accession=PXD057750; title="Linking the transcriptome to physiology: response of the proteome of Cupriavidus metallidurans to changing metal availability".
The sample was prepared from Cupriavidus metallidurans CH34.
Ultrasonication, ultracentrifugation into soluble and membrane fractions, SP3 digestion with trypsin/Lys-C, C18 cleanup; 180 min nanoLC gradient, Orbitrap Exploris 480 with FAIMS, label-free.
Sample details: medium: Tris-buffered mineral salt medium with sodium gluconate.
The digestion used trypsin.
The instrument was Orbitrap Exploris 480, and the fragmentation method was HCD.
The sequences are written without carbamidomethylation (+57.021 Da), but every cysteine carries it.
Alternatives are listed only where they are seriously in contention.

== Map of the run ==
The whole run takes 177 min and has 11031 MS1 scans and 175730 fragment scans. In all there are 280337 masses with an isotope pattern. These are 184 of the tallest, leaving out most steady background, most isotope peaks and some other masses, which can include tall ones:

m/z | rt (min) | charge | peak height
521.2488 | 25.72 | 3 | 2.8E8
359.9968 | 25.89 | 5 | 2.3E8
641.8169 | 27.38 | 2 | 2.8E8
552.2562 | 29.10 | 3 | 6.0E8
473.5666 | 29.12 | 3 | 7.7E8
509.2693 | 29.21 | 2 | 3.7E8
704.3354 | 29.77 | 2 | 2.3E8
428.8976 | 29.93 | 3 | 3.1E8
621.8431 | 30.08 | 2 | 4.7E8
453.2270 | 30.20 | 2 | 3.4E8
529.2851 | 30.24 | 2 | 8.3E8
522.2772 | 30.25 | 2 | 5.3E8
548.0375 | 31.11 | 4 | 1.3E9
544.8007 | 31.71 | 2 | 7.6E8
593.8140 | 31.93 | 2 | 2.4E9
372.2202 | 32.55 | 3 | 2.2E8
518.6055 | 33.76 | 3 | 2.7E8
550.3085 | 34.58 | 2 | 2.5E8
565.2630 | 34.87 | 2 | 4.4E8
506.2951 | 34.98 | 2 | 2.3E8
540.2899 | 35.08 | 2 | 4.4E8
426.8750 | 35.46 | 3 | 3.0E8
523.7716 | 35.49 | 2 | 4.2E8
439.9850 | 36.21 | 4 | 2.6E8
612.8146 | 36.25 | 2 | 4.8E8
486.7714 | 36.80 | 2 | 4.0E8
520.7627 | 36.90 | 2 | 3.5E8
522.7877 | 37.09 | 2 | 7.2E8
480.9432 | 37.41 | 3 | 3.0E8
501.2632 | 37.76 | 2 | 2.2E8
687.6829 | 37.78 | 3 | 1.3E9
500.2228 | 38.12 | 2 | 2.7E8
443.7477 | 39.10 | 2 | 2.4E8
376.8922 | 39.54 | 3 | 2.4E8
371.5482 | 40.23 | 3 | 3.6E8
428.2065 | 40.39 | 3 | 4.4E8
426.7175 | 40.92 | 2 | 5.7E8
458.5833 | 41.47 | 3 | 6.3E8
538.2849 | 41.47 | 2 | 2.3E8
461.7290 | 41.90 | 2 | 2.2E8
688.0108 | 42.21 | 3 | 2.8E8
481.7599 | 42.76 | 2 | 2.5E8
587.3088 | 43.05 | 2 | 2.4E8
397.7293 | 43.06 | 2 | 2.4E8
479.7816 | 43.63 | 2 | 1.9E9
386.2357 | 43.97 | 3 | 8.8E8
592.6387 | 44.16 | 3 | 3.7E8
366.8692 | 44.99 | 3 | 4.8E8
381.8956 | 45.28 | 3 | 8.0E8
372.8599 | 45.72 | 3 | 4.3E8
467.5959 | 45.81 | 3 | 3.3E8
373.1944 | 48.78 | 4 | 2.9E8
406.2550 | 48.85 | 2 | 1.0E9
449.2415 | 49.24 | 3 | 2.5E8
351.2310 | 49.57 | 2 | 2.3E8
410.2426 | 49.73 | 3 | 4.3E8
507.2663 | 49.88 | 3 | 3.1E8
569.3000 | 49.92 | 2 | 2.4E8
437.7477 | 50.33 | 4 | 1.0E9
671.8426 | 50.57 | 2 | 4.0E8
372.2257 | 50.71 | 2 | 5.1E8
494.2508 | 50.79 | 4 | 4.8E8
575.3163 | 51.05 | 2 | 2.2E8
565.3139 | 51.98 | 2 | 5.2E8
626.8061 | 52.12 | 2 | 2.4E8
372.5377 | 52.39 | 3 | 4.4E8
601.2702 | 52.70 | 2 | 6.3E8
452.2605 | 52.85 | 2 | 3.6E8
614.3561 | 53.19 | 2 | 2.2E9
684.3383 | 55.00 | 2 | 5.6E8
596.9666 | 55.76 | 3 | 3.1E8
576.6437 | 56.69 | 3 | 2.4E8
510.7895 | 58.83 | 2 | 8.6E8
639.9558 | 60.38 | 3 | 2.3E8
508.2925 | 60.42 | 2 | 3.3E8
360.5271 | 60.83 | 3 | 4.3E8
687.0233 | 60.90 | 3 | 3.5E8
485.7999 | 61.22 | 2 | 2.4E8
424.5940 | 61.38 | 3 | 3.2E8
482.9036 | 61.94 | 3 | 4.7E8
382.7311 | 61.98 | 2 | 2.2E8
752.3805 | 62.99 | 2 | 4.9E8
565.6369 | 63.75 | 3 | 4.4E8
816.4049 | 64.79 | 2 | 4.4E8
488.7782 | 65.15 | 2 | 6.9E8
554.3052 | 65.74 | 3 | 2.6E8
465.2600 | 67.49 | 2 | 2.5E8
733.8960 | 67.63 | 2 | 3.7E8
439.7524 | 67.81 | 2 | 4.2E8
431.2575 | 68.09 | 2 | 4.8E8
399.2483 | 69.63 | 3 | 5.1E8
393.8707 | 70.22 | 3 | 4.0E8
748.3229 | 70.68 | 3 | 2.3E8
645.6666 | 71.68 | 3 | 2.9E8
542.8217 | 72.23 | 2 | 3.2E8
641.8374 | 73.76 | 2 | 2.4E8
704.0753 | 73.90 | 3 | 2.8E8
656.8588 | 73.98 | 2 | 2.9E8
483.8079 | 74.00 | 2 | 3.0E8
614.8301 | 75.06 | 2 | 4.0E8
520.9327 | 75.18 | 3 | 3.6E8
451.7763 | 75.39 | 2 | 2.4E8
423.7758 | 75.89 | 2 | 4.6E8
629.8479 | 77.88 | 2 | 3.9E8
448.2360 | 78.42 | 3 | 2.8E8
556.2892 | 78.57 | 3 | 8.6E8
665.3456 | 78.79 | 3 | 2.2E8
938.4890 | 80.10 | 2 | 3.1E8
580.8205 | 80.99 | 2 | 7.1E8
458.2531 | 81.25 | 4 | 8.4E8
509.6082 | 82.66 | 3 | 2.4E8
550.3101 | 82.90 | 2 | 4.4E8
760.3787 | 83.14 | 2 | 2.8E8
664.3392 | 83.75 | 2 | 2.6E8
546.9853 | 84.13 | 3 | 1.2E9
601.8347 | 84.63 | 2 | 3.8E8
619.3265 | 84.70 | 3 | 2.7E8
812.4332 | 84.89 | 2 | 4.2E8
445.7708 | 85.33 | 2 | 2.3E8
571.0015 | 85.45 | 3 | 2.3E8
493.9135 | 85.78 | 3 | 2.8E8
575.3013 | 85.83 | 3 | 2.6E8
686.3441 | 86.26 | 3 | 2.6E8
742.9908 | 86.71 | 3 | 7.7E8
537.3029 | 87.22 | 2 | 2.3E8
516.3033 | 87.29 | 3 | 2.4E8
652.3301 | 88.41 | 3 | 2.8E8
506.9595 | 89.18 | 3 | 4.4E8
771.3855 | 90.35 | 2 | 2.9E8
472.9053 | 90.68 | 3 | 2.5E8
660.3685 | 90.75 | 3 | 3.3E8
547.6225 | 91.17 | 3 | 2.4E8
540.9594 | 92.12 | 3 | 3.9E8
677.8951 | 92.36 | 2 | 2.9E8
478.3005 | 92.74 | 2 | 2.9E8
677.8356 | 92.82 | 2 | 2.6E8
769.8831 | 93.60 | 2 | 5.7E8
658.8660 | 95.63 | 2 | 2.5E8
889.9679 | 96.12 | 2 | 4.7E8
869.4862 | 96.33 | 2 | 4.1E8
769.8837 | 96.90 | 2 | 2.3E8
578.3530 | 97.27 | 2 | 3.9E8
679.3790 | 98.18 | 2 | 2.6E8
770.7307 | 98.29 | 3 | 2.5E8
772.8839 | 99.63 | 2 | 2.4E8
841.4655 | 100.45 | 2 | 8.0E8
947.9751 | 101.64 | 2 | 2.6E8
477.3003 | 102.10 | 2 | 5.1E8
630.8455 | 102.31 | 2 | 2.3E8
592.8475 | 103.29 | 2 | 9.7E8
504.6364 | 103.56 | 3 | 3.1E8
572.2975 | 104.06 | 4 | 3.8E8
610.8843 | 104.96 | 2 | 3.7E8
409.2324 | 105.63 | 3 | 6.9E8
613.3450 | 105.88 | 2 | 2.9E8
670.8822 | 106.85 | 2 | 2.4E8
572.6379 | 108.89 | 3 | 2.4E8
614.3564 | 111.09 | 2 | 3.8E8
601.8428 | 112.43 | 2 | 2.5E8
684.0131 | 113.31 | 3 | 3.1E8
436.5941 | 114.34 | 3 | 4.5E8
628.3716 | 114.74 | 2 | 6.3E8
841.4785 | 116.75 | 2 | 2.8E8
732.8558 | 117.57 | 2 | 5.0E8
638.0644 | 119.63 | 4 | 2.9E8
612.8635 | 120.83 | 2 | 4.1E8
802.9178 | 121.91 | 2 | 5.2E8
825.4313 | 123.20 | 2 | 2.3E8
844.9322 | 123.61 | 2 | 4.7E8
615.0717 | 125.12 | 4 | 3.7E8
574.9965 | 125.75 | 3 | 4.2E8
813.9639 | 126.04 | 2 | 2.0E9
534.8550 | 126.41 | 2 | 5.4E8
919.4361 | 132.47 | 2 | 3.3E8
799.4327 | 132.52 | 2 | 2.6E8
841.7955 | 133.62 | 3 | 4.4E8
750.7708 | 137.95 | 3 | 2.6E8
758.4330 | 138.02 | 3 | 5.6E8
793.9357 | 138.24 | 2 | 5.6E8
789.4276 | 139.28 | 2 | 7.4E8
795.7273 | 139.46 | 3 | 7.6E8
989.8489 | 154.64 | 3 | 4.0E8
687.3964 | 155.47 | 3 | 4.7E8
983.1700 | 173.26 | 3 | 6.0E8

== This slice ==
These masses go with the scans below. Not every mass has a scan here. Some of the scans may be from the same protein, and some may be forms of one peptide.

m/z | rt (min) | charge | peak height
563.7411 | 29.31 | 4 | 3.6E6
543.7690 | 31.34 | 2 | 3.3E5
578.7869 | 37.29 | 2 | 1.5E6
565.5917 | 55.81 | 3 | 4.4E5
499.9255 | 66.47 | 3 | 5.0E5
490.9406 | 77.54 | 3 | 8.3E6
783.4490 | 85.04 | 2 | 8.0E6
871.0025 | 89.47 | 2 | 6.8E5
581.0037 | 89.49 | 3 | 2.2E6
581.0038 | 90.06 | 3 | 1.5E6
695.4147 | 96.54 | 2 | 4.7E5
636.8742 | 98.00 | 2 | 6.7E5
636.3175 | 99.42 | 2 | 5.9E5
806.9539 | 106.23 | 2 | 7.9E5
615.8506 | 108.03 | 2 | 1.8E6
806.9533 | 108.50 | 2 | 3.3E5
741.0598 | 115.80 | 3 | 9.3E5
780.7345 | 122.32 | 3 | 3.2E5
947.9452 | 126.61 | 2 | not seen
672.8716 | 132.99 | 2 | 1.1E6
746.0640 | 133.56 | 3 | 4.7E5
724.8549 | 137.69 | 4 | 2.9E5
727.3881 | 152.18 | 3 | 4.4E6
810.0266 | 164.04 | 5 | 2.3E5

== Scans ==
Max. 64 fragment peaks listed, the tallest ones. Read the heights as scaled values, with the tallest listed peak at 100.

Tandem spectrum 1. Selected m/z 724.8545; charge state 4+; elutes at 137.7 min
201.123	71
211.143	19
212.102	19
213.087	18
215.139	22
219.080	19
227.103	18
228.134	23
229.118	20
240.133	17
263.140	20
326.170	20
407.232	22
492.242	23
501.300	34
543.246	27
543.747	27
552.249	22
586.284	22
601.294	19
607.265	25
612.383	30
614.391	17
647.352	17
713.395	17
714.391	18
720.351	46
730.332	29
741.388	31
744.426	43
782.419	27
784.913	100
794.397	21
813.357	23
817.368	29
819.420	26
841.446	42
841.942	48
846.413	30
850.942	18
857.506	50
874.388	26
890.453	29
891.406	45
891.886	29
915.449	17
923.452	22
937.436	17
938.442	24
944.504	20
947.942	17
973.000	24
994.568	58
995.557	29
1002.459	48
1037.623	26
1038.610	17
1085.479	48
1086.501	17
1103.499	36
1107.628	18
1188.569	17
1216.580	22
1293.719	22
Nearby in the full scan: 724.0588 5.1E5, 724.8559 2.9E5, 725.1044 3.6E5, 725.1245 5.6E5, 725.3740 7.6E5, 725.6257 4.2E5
Annotation: -
Hits: unassigned
Several fragments fit a peptide of similar m/z: VRTDEESGQTIISGMGELHLEILVDR (4+, m/z 725.12): 601.294 is b5 | 730.332 is b6 | 744.426 is y6 | 817.368 is b7 | 857.506 is y7 | 874.388 is b8 | 994.568 is y8 | 1103.499 is b10 | 1216.580 is b11 | 1293.719 is y11

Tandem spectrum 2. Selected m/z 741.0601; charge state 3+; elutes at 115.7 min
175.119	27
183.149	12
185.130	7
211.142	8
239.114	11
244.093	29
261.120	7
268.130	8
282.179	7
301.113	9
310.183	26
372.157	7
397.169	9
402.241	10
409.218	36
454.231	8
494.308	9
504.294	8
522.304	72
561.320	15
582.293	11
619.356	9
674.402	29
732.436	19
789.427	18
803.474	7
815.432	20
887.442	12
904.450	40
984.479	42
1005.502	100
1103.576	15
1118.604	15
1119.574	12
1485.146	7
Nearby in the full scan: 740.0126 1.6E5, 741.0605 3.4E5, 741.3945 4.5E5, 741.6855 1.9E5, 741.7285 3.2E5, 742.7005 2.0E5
Annotation: 175.119 is y1 +R | 561.320 is y5 | 674.402 is y6 +I | 789.427 is y7 +D | 904.450 is y8 +N[Deamidated] | 1005.502 is y9 +T | 239.114 is b2 +HT | 409.218 is b4 +AV | 522.304 is b5 +I | 619.356 is b6 +P | 310.183 is b6++ | 732.436 is b7 +I | 803.474 is b8 +A | 402.241 is b8++ | 1103.576 is b11 +GDQ | 504.294 is b5-H2O | 494.308 is a5 | 183.149 is IP-CO internal | 211.142 is IP internal | 244.093 is DQ internal | 282.179 is PIA internal | 301.113 is GDQ internal | 454.231 is PIAGD internal
Hits:
  HTAVIPIAGDQITN[Deamidated]DIAMALR	0.99
Protein: Cell division protein FtsA (ftsA, Q1LIN0)

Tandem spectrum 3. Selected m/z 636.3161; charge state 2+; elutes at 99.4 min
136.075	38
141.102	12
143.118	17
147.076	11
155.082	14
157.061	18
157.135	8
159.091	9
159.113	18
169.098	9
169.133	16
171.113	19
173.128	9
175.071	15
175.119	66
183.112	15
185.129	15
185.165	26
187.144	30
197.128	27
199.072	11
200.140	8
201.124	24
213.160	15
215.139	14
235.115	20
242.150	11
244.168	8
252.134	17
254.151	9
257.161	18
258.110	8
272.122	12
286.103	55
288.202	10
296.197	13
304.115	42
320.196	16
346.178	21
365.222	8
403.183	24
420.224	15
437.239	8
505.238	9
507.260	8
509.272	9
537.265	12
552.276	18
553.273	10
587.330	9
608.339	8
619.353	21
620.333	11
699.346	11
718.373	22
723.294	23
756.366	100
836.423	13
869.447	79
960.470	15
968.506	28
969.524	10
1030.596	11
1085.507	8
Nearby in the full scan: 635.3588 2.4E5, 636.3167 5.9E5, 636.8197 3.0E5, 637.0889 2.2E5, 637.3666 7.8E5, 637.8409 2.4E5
Annotation: 175.119 is y1 +R | 552.276 is y4 +FTE | 699.346 is y5 +F | 756.366 is y6 +G | 869.447 is y7 +L | 968.506 is y8 +V | 175.071 is b2 +SS | 304.115 is b3 +E | 403.183 is b4 +V | 157.061 is b2-H2O | 286.103 is b3-H2O | 147.076 is a2
Hits:
  SSEVLGFFTER	0.99
Protein: Flagellar motor switch protein FliG (fliG, Q1LCK5)

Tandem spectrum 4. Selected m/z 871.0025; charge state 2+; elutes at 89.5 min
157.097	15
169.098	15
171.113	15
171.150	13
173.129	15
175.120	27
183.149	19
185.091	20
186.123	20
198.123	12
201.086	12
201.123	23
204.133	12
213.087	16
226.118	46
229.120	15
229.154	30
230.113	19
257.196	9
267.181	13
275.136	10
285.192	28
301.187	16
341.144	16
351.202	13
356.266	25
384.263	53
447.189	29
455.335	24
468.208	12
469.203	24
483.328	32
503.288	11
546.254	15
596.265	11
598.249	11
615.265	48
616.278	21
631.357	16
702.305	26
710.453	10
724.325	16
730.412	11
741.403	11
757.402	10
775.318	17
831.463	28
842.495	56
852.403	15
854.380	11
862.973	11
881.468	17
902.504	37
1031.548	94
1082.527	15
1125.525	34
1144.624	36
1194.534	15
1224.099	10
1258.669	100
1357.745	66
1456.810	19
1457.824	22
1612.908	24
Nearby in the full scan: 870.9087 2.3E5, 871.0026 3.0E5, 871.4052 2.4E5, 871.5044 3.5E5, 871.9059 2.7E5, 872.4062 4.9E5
Annotation: 175.120 is y1 +R | 503.288 is y4 +SIQ | 631.357 is y5 +Q | 730.412 is y6 +V | 831.463 is y7 +T | 902.504 is y8 +A | 1031.548 is y9 +E | 1144.624 is y10 +I | 1258.669 is y11 +N | 1357.745 is y12 +V | 1456.810 is y13 +V | 1612.908 is y15 +GV | 186.123 is b2 +KG | 285.192 is b3 +V | 384.263 is b4 +V | 483.328 is b5 +V | 710.453 is b7 +NI | 169.098 is b2-NH3 | 267.181 is b3-H2O | 257.196 is a3 | 356.266 is a4 | 455.335 is a5 | 157.097 is GV internal | 173.129 is TV-CO internal | 201.086 is EA internal | 201.123 is TV internal | 1457.824 is y13 iso1
Hits:
  KGVVVNIEATVQSIQR	0.99
Protein: Cell division protein FtsA (ftsA, Q1LIN0)

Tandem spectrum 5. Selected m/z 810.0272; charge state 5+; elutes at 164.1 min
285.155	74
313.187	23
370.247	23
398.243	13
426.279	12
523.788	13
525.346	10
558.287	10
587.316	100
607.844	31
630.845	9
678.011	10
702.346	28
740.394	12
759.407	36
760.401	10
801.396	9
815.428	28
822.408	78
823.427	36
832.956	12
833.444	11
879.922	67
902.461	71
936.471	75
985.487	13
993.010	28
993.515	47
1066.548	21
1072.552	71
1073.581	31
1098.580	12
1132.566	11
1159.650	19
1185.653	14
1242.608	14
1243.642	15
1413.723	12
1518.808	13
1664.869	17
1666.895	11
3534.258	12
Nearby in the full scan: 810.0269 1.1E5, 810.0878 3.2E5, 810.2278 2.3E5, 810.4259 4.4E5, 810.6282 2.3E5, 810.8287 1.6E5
Annotation: 607.844 is y11++ | 822.408 is y15++ | 879.922 is y16++ +D | 936.471 is y17++ +I | 993.010 is y18++ +I | 1066.548 is y19++ +F | 285.155 is b3 +AVN | 398.243 is b4 +I | 1098.580 is y10-NH3 | 370.247 is a4 | 993.515 is y18++ iso1
Hits:
  AVNIPTDQQILHILTQEFIIDGQEDVREPIGMSGIR	0.60
  anything else	0.40
Protein: Cell division protein FtsA (ftsA, Q1LIN0), if the peptide is right

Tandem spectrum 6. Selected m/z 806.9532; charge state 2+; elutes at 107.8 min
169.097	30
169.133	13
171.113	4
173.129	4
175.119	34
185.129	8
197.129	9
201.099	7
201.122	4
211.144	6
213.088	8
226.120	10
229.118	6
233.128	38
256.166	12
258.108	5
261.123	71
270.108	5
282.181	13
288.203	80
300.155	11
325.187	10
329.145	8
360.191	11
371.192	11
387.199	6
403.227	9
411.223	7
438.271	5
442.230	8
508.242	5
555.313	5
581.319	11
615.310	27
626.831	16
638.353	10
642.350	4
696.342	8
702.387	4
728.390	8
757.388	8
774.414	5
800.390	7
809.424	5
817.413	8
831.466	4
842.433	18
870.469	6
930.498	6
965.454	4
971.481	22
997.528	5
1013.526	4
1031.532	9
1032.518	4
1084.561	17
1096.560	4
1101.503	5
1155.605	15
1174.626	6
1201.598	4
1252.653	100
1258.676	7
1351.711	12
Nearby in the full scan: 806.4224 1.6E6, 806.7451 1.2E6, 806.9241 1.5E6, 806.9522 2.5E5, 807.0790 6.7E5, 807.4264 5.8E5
Against scan 4, this peptide measures about 128.10 Da lighter. The peaks in common include scan 4's y1, y7 and y11. Moved by the same mass: that scan's b4 to 256.166 (b3 here).
Annotation: 175.119 is y1 +R | 831.466 is y7 | 1258.676 is y11 | 256.166 is b3 +GVV
Hits:
  GVVVNIEATVQSIQR	0.90
Protein: Cell division protein FtsA (ftsA, Q1LIN0)
Apparently also in the isolation window: YPVPAIENLPDDIR (2+, m/z 806.42): 261.123 is b2 | 288.203 is y2 | 360.191 is b3 | 403.227 is y3 | 615.310 is y5 | 728.390 is y6 | 842.433 is y7 | 971.481 is y8 | 1084.561 is y9 | 1155.605 is y10 | 1252.653 is y11

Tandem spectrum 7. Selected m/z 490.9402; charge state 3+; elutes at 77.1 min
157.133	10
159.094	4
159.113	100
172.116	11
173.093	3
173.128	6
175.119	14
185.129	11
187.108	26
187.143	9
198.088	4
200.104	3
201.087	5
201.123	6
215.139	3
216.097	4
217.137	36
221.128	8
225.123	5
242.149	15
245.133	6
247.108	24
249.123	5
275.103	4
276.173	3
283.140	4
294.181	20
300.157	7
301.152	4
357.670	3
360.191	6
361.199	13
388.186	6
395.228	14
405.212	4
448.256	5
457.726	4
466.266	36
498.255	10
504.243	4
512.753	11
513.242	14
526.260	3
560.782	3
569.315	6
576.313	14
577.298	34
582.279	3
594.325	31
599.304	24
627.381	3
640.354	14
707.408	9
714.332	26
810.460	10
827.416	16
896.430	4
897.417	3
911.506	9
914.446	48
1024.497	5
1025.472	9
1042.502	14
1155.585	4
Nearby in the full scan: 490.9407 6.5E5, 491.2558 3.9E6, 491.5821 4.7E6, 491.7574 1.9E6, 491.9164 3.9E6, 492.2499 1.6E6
Annotation: 175.119 is y1 +R | 569.315 is y5 | 640.354 is y6 +A | 810.460 is y8 +GI | 911.506 is y9 +T | 185.129 is b2 +IA | 395.228 is b4-H2O | 157.133 is a2
Hits:
  IAEVFTGIAGSHIR	0.90
Protein: Cell division protein FtsA (ftsA, Q1LIN0)
Apparently also in the isolation window: SVMLQSIDTHWR (3+, m/z 491.58): 187.108 is b2 | 361.199 is y2 | 498.255 is y3 | 599.304 is y4 | 714.332 is y5 | 827.416 is y6 | 914.446 is y7 | 1042.502 is y8 | 1155.585 is y9

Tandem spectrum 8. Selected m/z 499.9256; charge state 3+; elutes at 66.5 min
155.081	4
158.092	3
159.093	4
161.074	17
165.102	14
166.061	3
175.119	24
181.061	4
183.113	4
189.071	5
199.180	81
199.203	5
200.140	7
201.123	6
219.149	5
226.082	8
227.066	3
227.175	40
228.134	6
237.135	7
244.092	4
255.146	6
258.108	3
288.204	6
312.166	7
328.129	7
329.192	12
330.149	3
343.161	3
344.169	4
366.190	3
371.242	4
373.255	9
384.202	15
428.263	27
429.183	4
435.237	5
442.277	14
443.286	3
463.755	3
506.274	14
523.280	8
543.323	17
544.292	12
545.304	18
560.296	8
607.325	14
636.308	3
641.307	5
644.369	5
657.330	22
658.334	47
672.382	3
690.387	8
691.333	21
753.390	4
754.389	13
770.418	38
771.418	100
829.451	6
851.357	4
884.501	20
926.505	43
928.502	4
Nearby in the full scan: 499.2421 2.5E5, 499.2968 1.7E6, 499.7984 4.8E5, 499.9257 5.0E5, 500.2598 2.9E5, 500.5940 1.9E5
Annotation: 175.119 is y1 +R | 373.255 is y3 +VV | 545.304 is y5 +GD | 644.369 is y6 +V | 829.451 is y8 +GQ | 926.505 is y9 +P | 463.755 is y9++ | 189.071 is b2 +GM | 158.092 is y1-NH3 | 523.280 is y10-H2O++ | 161.074 is a2
Hits:
  GMFVHPGQVGDVVR	0.99
Protein: Phenylacetate--CoA ligase (paaK, Q1LRX0)
Apparently also in the isolation window: ENFTAM[Oxidation]LR (2+, m/z 499.24): 244.092 is b2 | 288.204 is y2 | 435.237 is y3 | 506.274 is y4 | 607.325 is y5 | 754.389 is y6

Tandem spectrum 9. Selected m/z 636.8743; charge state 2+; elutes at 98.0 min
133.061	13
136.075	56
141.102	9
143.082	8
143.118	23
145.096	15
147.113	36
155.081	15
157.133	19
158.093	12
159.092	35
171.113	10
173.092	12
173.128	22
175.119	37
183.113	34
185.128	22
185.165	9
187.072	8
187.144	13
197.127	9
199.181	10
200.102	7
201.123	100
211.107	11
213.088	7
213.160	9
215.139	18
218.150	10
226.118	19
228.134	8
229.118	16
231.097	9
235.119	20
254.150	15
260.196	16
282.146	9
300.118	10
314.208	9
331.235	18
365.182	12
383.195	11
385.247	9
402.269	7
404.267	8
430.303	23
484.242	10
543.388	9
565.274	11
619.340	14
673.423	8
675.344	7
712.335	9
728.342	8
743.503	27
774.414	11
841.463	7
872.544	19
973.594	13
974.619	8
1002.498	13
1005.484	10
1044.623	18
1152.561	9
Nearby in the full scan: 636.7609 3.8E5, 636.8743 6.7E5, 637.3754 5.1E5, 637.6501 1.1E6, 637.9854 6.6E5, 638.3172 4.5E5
Annotation: 147.113 is y1 +K | 260.196 is y2 +L | 331.235 is y3 +A | 430.303 is y4 +V | 543.388 is y5 +I | 743.503 is y7 +SL | 872.544 is y8 +E | 973.594 is y9 +T | 1044.623 is y10 +A | 229.118 is b2 +EV | 314.208 is y3-NH3 | 211.107 is b2-H2O | 282.146 is b3-H2O | 383.195 is b4-H2O | 201.123 is a2
Hits:
  EVATESLIVALK	0.99
Protein: Flagellar motor switch protein FliG (fliG, Q1LCK5)

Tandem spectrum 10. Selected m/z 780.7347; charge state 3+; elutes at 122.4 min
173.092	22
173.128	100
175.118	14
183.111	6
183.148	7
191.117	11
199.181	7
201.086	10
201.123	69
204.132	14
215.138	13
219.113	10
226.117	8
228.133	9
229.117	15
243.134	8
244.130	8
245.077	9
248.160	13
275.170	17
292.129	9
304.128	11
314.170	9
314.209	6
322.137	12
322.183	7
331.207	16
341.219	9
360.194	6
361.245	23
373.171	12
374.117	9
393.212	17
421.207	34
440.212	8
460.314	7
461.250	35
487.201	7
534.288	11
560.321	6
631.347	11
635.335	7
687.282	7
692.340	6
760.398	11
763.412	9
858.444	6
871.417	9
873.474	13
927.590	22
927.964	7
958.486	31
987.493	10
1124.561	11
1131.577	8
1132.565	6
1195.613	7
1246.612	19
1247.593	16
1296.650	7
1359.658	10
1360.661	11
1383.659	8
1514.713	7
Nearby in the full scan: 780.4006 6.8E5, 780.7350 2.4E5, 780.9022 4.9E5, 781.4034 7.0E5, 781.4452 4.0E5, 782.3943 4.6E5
Annotation: 175.118 is y1 +R | 331.207 is y3 +GV | 987.493 is y9 | 1124.561 is y10 +H | 1195.613 is y11 +A | 1296.650 is y12 +T | 1383.659 is y13 +S | 692.340 is y13++ | 1514.713 is y14 +M | 871.417 is y16++ +NL | 927.964 is y17++ +I | 173.092 is b2 +TA | 244.130 is b3 +A | 373.171 is b4 +E | 226.117 is b3-H2O
Hits:
  TAAEIINLMSTAHEEAVIDGVR	0.99
Protein: Flagellar motor switch protein FliG (fliG, Q1LCK5)

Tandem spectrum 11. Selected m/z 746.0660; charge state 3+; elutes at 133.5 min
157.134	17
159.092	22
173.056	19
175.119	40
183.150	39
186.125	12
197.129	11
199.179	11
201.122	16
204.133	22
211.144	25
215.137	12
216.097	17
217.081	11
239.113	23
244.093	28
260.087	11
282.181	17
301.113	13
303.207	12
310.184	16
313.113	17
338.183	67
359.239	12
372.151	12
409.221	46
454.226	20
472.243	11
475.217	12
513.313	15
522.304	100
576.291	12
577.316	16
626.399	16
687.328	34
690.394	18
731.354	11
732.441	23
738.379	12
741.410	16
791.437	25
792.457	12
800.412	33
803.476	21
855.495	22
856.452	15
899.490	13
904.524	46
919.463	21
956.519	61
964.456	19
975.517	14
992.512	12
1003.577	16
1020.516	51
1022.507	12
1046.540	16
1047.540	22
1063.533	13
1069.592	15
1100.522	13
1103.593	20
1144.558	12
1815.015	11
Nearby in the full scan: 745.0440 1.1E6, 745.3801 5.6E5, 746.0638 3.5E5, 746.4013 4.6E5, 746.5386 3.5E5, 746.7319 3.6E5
Relative to scan 2, the neutral mass is about 15.02 Da heavier. The peaks in common include scan 2's b2, b4, b5, b6++, b7, b8, b11 and y1. Moved by the same mass: that scan's y8 to 919.463, y9 to 1020.516.
Annotation: 175.119 is y1 +R | 359.239 is y3 +AL | 577.316 is y5 +AM[Oxidation] | 690.394 is y6 +I | 919.463 is y8 +ND | 1020.516 is y9 +T | 239.113 is b2 +HT | 409.221 is b4 +AV | 522.304 is b5 +I | 310.184 is b6++ +P | 732.441 is b7 +I | 803.476 is b8 +A | 975.517 is b10 +GD | 1103.593 is b11 +Q | 513.313 is y5-CH4SO | 626.399 is y6-CH4SO | 956.519 is y9-CH4SO | 800.412 is y15-H2O++ | 244.093 is AGD internal | 282.181 is PIA internal | 301.113 is GDQ internal | 372.151 is AGDQ internal
Hits:
  HTAVIPIAGDQITNDIAM[Oxidation]ALR	0.99
Protein: Cell division protein FtsA (ftsA, Q1LIN0)

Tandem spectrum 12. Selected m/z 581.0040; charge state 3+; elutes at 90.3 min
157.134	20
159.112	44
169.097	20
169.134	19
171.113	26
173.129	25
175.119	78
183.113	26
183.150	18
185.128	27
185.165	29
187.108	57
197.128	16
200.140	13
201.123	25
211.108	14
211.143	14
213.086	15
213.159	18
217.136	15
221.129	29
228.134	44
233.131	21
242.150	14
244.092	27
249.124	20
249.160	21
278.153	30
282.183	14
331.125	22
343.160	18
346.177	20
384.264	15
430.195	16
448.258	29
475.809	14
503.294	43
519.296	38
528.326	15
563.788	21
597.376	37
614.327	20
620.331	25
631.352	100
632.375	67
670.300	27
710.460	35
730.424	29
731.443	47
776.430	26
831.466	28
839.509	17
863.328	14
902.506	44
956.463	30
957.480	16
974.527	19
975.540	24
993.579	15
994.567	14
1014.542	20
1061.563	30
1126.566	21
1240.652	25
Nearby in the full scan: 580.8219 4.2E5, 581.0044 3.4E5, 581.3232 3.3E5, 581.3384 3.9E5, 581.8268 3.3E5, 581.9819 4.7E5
The same neutral mass as scan 4, in a different charge state. Recurring here: scan 4's b4, b7, y1, y4, y5, y6, y7 and y8.
Annotation: 175.119 is y1 +R | 503.294 is y4 +SIQ | 631.352 is y5 +Q | 730.424 is y6 +V | 831.466 is y7 +T | 902.506 is y8 +A | 384.264 is b4 | 597.376 is b6 +VN | 710.460 is b7 +I | 839.509 is b8 +E | 614.327 is y5-NH3 | 1240.652 is y11-H2O | 169.097 is b2-NH3 | 993.579 is b10-H2O | 994.567 is b10-NH3
Hits:
  KGVVVNIEATVQSIQR	0.99
Protein: Cell division protein FtsA (ftsA, Q1LIN0)
Apparently also in the isolation window: VSDQVIAGLMK (2+, m/z 580.82): 187.108 is b2 | 278.153 is y2 | 430.195 is b4 | 448.258 is y4 | 519.296 is y5 | 1061.563 is y10

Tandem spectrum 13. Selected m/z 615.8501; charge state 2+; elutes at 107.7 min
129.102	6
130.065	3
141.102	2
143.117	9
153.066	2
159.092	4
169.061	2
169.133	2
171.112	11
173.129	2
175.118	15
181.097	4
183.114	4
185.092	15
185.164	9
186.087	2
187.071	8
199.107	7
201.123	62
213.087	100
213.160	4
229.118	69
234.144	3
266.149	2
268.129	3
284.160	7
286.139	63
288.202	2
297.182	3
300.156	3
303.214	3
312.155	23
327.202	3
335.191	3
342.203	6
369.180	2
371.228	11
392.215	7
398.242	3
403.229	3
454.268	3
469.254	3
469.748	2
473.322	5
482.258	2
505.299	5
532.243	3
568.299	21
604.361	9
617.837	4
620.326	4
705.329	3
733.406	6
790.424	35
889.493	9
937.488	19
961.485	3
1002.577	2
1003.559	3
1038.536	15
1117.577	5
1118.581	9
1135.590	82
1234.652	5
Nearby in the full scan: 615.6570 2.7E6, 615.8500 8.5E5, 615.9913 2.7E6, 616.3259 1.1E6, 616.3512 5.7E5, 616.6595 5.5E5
Annotation: 234.144 is y2 +SK | 335.191 is y3 +T | 392.215 is y4 +G | 505.299 is y5 +I | 620.326 is y6 +D | 733.406 is y7 +L | 790.424 is y8 +G | 889.493 is y9 +V | 1002.577 is y10 +L | 229.118 is b2 +DL | 342.203 is b3 +L | 129.102 is y1-H2O | 201.123 is a2 | 286.139 is GLD internal
Hits:
  DLLVGLDIGTSK	0.99
Protein: Cell division protein FtsA (ftsA, Q1LIN0)

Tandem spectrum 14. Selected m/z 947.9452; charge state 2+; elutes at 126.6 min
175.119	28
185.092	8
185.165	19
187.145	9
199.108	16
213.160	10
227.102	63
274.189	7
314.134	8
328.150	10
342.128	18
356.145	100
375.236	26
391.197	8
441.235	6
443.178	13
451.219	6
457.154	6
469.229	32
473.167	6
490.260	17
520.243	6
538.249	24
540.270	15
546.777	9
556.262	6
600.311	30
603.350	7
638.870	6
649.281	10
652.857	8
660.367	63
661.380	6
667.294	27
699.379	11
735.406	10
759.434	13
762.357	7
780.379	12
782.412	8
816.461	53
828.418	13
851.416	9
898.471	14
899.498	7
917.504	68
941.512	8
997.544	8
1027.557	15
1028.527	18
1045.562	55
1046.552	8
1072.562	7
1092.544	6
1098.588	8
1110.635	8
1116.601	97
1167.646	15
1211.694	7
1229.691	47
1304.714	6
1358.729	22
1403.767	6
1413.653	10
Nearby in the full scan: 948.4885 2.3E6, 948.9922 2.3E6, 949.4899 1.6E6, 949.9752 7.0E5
Annotation: 175.119 is y1 +R | 600.311 is y6 | 699.379 is y7 +V | 828.418 is y8 +E | 941.512 is y9 +I | 1072.562 is y10 +M | 1413.653 is y13 +PED
Hits:
  [Gln->pyro-Glu]-QAIADPEDMIEVPGVGDR	0.90
Protein: Cell division protein FtsA (ftsA, Q1LIN0)

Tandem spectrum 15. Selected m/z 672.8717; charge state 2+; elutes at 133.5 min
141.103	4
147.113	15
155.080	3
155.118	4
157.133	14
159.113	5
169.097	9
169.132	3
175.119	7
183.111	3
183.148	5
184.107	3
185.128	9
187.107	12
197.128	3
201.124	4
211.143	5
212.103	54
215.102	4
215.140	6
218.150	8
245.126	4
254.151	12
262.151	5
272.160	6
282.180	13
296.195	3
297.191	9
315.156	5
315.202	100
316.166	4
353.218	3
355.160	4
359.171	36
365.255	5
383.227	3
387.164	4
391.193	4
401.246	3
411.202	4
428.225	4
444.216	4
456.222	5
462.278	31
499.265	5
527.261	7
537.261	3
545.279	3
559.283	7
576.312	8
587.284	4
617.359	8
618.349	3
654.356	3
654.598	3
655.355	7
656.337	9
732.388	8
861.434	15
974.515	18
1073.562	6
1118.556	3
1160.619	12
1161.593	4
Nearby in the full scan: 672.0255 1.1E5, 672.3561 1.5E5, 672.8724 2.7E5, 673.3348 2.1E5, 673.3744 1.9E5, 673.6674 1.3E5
Annotation: 175.119 is y1 +R | 262.151 is y2 +S | 391.193 is y3 +E | 617.359 is y5 +IL | 732.388 is y6 +D | 861.434 is y7 +E | 974.515 is y8 +I | 1160.619 is y10 +SV | 185.128 is b2 +AL | 272.160 is b3 +S | 245.126 is y2-NH3 | 254.151 is b3-H2O | 353.218 is b4-H2O | 157.133 is a2
Hits:
  ALSVIEDILESR	0.99
Protein: Flagellar motor switch protein FliG (fliG, Q1LCK5)

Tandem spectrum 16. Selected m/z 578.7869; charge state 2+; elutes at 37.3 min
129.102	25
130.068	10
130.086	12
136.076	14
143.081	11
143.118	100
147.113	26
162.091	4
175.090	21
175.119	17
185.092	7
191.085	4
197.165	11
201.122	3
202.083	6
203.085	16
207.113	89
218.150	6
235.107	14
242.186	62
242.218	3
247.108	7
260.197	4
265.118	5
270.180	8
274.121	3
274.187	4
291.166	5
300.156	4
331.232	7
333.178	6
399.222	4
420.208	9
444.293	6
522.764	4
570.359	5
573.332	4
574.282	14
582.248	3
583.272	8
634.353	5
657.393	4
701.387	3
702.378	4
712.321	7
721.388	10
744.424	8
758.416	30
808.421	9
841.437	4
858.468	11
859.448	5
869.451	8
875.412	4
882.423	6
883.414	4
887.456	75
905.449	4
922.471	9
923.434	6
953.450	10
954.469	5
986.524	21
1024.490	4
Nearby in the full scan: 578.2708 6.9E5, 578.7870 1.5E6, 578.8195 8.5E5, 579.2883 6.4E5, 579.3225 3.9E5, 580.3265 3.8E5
Annotation: 147.113 is y1 +K | 260.197 is y2 +I | 331.232 is y3 +A | 634.353 is y6 +GM[Oxidation]V | 721.388 is y7 +S | 808.421 is y8 +S | 922.471 is y9 +N | 235.107 is b2 +SF | 129.102 is y1-H2O | 130.086 is y1-NH3 | 242.186 is y2-H2O | 570.359 is y6-CH4SO | 657.393 is y7-CH4SO | 744.424 is y8-CH4SO | 858.468 is y9-CH4SO | 905.449 is y9-NH3 | 207.113 is a2
Hits:
  SFNSSGM[Oxidation]VAIK	0.99
Protein: Cell division protein FtsA (ftsA, Q1LIN0)
Apparently also in the isolation window: MAAGLEYSGEK (2+, m/z 578.27): 203.085 is b2 | 274.121 is b3 | 333.178 is y3 | 420.208 is y4 | 583.272 is y5 | 882.423 is y8 | 953.450 is y9 | 1024.490 is y10

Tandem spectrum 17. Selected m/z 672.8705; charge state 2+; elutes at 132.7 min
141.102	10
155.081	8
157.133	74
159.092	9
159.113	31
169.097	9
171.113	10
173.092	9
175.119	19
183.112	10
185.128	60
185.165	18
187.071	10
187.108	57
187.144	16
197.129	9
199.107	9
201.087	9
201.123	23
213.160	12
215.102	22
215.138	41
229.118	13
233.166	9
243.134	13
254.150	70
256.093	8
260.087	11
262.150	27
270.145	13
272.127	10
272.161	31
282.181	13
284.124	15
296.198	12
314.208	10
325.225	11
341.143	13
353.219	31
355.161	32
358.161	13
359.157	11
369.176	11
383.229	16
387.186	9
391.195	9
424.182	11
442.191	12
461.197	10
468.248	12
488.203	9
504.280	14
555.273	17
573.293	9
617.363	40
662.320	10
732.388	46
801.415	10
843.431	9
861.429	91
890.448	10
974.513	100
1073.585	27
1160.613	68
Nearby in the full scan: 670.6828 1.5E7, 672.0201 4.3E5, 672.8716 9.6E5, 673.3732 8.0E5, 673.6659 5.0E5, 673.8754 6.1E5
The same precursor as scan 15. Recurring here: that scan's y1, y2, y3, y5, y6, y7, y8 and y10.
Annotation: 175.119 is y1 +R | 262.150 is y2 +S | 391.195 is y3 +E | 504.280 is y4 +L | 617.363 is y5 +I | 732.388 is y6 +D | 861.429 is y7 +E | 974.513 is y8 +I | 1073.585 is y9 +V | 1160.613 is y10 +S | 185.128 is b2 +AL | 272.161 is b3 +S | 254.150 is b3-H2O | 353.219 is b4-H2O | 157.133 is a2 | 159.113 is SV-CO internal | 169.097 is SV-H2O internal | 183.112 is LS-H2O internal | 185.165 is VI-CO internal | 187.108 is SV internal | 201.123 is LS internal | 213.160 is VI internal | 215.138 is IE-CO internal | 229.118 is DI internal | 243.134 is IE internal | 358.161 is IED internal
Hits:
  ALSVIEDILESR	0.99
Protein: Flagellar motor switch protein FliG (fliG, Q1LCK5)

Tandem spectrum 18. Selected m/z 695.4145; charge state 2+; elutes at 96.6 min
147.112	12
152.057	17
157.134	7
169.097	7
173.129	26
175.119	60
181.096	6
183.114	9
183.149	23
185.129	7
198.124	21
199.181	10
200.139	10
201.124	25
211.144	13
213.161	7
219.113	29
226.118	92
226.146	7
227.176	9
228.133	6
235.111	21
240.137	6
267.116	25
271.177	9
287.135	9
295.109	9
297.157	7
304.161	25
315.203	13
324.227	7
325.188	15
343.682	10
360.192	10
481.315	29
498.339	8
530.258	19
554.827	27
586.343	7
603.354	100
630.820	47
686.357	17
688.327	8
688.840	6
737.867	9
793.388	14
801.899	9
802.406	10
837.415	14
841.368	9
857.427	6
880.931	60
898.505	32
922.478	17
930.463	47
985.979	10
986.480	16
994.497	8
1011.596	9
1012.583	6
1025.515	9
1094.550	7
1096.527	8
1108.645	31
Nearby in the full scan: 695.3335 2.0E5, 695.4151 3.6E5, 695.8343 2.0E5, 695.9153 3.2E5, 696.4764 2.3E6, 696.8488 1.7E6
Annotation: 175.119 is y1 +R | 898.505 is y9 | 1011.596 is y10 +L | 1108.645 is y11 +P | 554.827 is y11++ | 603.354 is y12++ +P | 185.129 is b2 +IA | 271.177 is y2-NH3 | 157.134 is a2 | 228.133 is LGG internal | 287.135 is NAT internal | 325.188 is PLGG internal
Hits:
  IAPPLGGLNATPLR	0.80
  anything else	0.20
Protein: Phenylacetate--CoA ligase (paaK, Q1LRX0), if the peptide is right

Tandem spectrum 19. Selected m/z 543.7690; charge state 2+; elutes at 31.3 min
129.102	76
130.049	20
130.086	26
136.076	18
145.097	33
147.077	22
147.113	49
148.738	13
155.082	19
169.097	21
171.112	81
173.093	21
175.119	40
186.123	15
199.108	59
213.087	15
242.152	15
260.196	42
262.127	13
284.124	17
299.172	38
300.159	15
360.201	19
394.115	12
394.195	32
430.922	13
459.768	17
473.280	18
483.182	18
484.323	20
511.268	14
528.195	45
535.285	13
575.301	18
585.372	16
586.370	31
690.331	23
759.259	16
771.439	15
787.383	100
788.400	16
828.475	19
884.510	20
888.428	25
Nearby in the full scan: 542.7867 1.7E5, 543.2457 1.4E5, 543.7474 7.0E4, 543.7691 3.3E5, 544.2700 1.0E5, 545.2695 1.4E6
Annotation: 147.113 is y1 +K | 260.196 is y2 +I | 575.301 is y5 +AED | 690.331 is y6 +D | 787.383 is y7 +P | 394.195 is y7++ | 888.428 is y8 +T | 199.108 is b2 +TP | 300.159 is b3 +T | 129.102 is y1-H2O | 130.086 is y1-NH3 | 171.112 is a2 | 284.124 is PDA internal | 528.195 is PDAED internal
Hits:
  TPTPDAEDIK	0.99
Protein: Cell division protein FtsA (ftsA, Q1LIN0)

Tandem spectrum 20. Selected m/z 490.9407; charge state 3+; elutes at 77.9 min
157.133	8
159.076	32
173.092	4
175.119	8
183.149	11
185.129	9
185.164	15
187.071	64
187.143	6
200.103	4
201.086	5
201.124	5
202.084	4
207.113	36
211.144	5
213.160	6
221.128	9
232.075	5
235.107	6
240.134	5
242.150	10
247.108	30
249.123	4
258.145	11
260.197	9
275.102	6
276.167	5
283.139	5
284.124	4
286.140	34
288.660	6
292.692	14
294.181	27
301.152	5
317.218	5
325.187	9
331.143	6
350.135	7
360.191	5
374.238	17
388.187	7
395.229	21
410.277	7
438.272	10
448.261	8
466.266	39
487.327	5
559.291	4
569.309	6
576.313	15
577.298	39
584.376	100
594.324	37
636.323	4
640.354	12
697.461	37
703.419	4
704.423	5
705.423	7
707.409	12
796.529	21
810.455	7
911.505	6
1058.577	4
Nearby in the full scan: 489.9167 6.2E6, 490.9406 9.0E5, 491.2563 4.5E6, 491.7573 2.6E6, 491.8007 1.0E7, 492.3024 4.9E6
The same precursor as scan 7. The peaks in common include that scan's b2, y1, y5, y6, y8 and y9.
Annotation: 175.119 is y1 +R | 569.309 is y5 | 640.354 is y6 +A | 810.455 is y8 +GI | 911.505 is y9 +T | 1058.577 is y10 +F | 185.129 is b2 +IA | 395.229 is b4-H2O | 157.133 is a2
Hits:
  IAEVFTGIAGSHIR	0.90
Protein: Cell division protein FtsA (ftsA, Q1LIN0)
Apparently also in the isolation window: GEVLPIGGLK (2+, m/z 491.80): 187.071 is b2 | 260.197 is y2 | 286.140 is b3 | 317.218 is y3 | 374.238 is y4 | 487.327 is y5 | 584.376 is y6 | 697.461 is y7 | 796.529 is y8

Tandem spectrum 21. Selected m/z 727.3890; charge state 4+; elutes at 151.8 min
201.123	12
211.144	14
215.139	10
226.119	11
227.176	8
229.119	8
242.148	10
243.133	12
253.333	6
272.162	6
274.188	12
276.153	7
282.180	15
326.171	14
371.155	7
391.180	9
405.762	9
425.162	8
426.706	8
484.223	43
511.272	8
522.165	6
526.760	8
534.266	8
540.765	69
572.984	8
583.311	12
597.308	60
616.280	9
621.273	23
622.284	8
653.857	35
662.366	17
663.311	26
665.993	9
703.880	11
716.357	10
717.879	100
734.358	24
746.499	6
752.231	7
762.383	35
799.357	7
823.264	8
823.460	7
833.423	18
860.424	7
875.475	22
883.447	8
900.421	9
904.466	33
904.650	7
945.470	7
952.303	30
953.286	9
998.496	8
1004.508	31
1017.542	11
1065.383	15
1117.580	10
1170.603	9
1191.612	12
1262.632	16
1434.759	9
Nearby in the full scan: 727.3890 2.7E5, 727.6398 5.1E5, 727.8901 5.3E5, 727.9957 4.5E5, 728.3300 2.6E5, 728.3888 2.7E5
Annotation: 276.153 is y2 +EK | 391.180 is y3 +D | 621.273 is y5 +TE | 734.358 is y6 +L | 833.423 is y7 +V | 904.466 is y8 +A | 1017.542 is y9 +L | 1191.612 is y11 +SS | 1262.632 is y12 +A | 616.280 is b5 | 426.706 is b7++ +VH | 484.223 is b8++ +D | 540.765 is b9++ +L | 597.308 is b10++ +I | 653.857 is b11++ +L | 1434.759 is b12 +Q | 717.879 is b12++ | 511.272 is b13+++ +P | 716.357 is y6-H2O | 201.123 is SL internal | 211.144 is PL internal | 215.139 is LT internal | 226.119 is QP internal | 227.176 is LI internal | 229.119 is EV internal | 242.148 is LQ internal | 243.133 is LE internal | 272.162 is LAS internal | 282.180 is PLA internal
Hits:
  RCGLEVHDLILQPLASSLAVLTEDEK	0.99
Protein: Cell division protein FtsA (ftsA, Q1LIN0)
Apparently also in the isolation window: CDM[Oxidation]VDDAELLELVEMEVR (3+, m/z 728.00): 274.188 is y2 | 522.165 is b4 | 534.266 is y4 | 663.311 is y5 | 762.383 is y6 | 952.303 is b8 | 1004.508 is y8 | 1065.383 is b9

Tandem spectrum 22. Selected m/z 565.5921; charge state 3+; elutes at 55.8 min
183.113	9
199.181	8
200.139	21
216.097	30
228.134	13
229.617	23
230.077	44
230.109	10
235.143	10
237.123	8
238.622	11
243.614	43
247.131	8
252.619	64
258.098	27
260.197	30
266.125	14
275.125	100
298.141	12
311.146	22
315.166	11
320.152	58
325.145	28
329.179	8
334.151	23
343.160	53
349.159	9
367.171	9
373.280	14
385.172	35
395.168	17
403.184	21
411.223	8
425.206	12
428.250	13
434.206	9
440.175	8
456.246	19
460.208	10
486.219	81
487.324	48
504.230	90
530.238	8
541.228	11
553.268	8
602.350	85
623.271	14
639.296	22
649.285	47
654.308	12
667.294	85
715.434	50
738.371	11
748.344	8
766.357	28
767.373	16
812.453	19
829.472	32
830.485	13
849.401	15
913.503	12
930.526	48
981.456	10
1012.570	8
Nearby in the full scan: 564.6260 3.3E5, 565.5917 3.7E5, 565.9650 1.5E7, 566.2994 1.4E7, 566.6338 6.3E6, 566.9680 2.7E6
Annotation: 649.285 is y5 | 325.145 is y5++ | 748.344 is y6 +V | 849.401 is y7 +T | 425.206 is y7++
Hits:
  LPMDEM[Oxidation]LTVTEEDR	0.20
  LPM[Oxidation]DEMLTVTEEDR	0.20
  anything else	0.60
The doubt is over which residue is modified.
Protein: Peptidase S11, D-alanyl-D-alanine carboxypeptidase 1 (Rmet_1204, Q1LP36), if the peptide is right

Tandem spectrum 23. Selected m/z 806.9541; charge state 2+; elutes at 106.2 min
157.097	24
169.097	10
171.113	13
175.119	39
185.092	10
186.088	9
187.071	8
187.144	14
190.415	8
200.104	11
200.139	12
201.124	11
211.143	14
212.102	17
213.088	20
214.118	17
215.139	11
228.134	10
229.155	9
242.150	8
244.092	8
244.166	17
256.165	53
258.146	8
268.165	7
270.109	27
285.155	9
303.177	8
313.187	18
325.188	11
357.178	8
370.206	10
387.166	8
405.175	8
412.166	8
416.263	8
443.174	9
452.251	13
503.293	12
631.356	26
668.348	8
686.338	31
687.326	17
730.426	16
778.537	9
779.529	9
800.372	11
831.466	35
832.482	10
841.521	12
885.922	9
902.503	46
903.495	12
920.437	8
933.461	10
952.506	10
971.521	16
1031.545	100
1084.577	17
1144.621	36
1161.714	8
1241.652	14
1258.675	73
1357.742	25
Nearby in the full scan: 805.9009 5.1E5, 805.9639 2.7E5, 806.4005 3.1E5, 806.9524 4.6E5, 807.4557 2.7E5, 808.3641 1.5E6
Same precursor as scan 6, but 2 min earlier. Recurring here: that scan's b3, y1, y7 and y11.
Annotation: 175.119 is y1 +R | 303.177 is y2 +Q | 416.263 is y3 +I | 503.293 is y4 +S | 631.356 is y5 +Q | 730.426 is y6 +V | 831.466 is y7 +T | 902.503 is y8 +A | 1031.545 is y9 +E | 1144.621 is y10 +I | 1258.675 is y11 +N | 1357.742 is y12 +V | 157.097 is b2 +GV | 256.165 is b3 +V | 1241.652 is y11-NH3 | 452.251 is b5-NH3 | 200.139 is NI-CO internal | 201.124 is TV internal | 214.118 is VN internal | 228.134 is NI internal | 242.150 is IQ internal | 313.187 is VVN internal | 357.178 is NIE internal
Hits:
  GVVVNIEATVQSIQR	0.99
Protein: Cell division protein FtsA (ftsA, Q1LIN0)

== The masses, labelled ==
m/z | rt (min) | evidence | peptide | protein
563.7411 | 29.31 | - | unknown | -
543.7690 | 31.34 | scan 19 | TPTPDAEDIK | ftsA
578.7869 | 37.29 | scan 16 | SFNSSGM[Oxidation]VAIK | ftsA
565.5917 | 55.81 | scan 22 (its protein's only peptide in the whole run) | LPMDEM[Oxidation]LTVTEEDR (only a guess) | Peptidase S11, D-alanyl-D-alanine carboxypeptidase 1 (Q1LP36), if the peptide is right (rests on one peptide)
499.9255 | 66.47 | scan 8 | GMFVHPGQVGDVVR | paaK
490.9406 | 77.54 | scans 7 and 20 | IAEVFTGIAGSHIR | ftsA
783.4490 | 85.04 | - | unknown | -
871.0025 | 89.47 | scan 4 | KGVVVNIEATVQSIQR | ftsA
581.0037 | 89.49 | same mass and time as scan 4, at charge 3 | KGVVVNIEATVQSIQR | ftsA
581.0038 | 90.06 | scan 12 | KGVVVNIEATVQSIQR | ftsA
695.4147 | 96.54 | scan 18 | IAPPLGGLNATPLR (uncertain) | paaK, if the peptide is right
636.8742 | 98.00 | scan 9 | EVATESLIVALK | fliG
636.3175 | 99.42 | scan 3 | SSEVLGFFTER | fliG
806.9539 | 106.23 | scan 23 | GVVVNIEATVQSIQR | ftsA
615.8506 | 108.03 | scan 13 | DLLVGLDIGTSK | ftsA
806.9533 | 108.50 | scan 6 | GVVVNIEATVQSIQR | ftsA
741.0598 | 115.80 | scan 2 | HTAVIPIAGDQITN[Deamidated]DIAMALR | ftsA
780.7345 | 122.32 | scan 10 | TAAEIINLMSTAHEEAVIDGVR | fliG
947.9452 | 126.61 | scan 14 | [Gln->pyro-Glu]-QAIADPEDMIEVPGVGDR | ftsA
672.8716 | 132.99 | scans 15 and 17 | ALSVIEDILESR | fliG
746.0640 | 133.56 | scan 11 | HTAVIPIAGDQITNDIAM[Oxidation]ALR | ftsA
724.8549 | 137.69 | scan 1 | unknown | -
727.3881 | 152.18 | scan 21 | RCGLEVHDLILQPLASSLAVLTEDEK | ftsA
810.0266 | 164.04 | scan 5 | AVNIPTDQQILHILTQEFIIDGQEDVREPIGMSGIR (uncertain) | ftsA, if the peptide is right

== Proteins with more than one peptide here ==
- Scans 2, 4, 6, 7, 11, 12, 13, 14, 16, 19, 20, 21 and 23: 9 peptides of Cell division protein FtsA (ftsA, Q1LIN0). These scans cover residues 7-18, 47-62, 75-99, 176-201, 227-257 and 265-282 of its 410 residues. Scan 5 may belong here too.
- Scans 3, 9, 10, 15 and 17: 4 peptides of Flagellar motor switch protein FliG (fliG, Q1LCK5). These scans cover residues 96-107, 148-158, 204-225 and 259-270 of its 337 residues.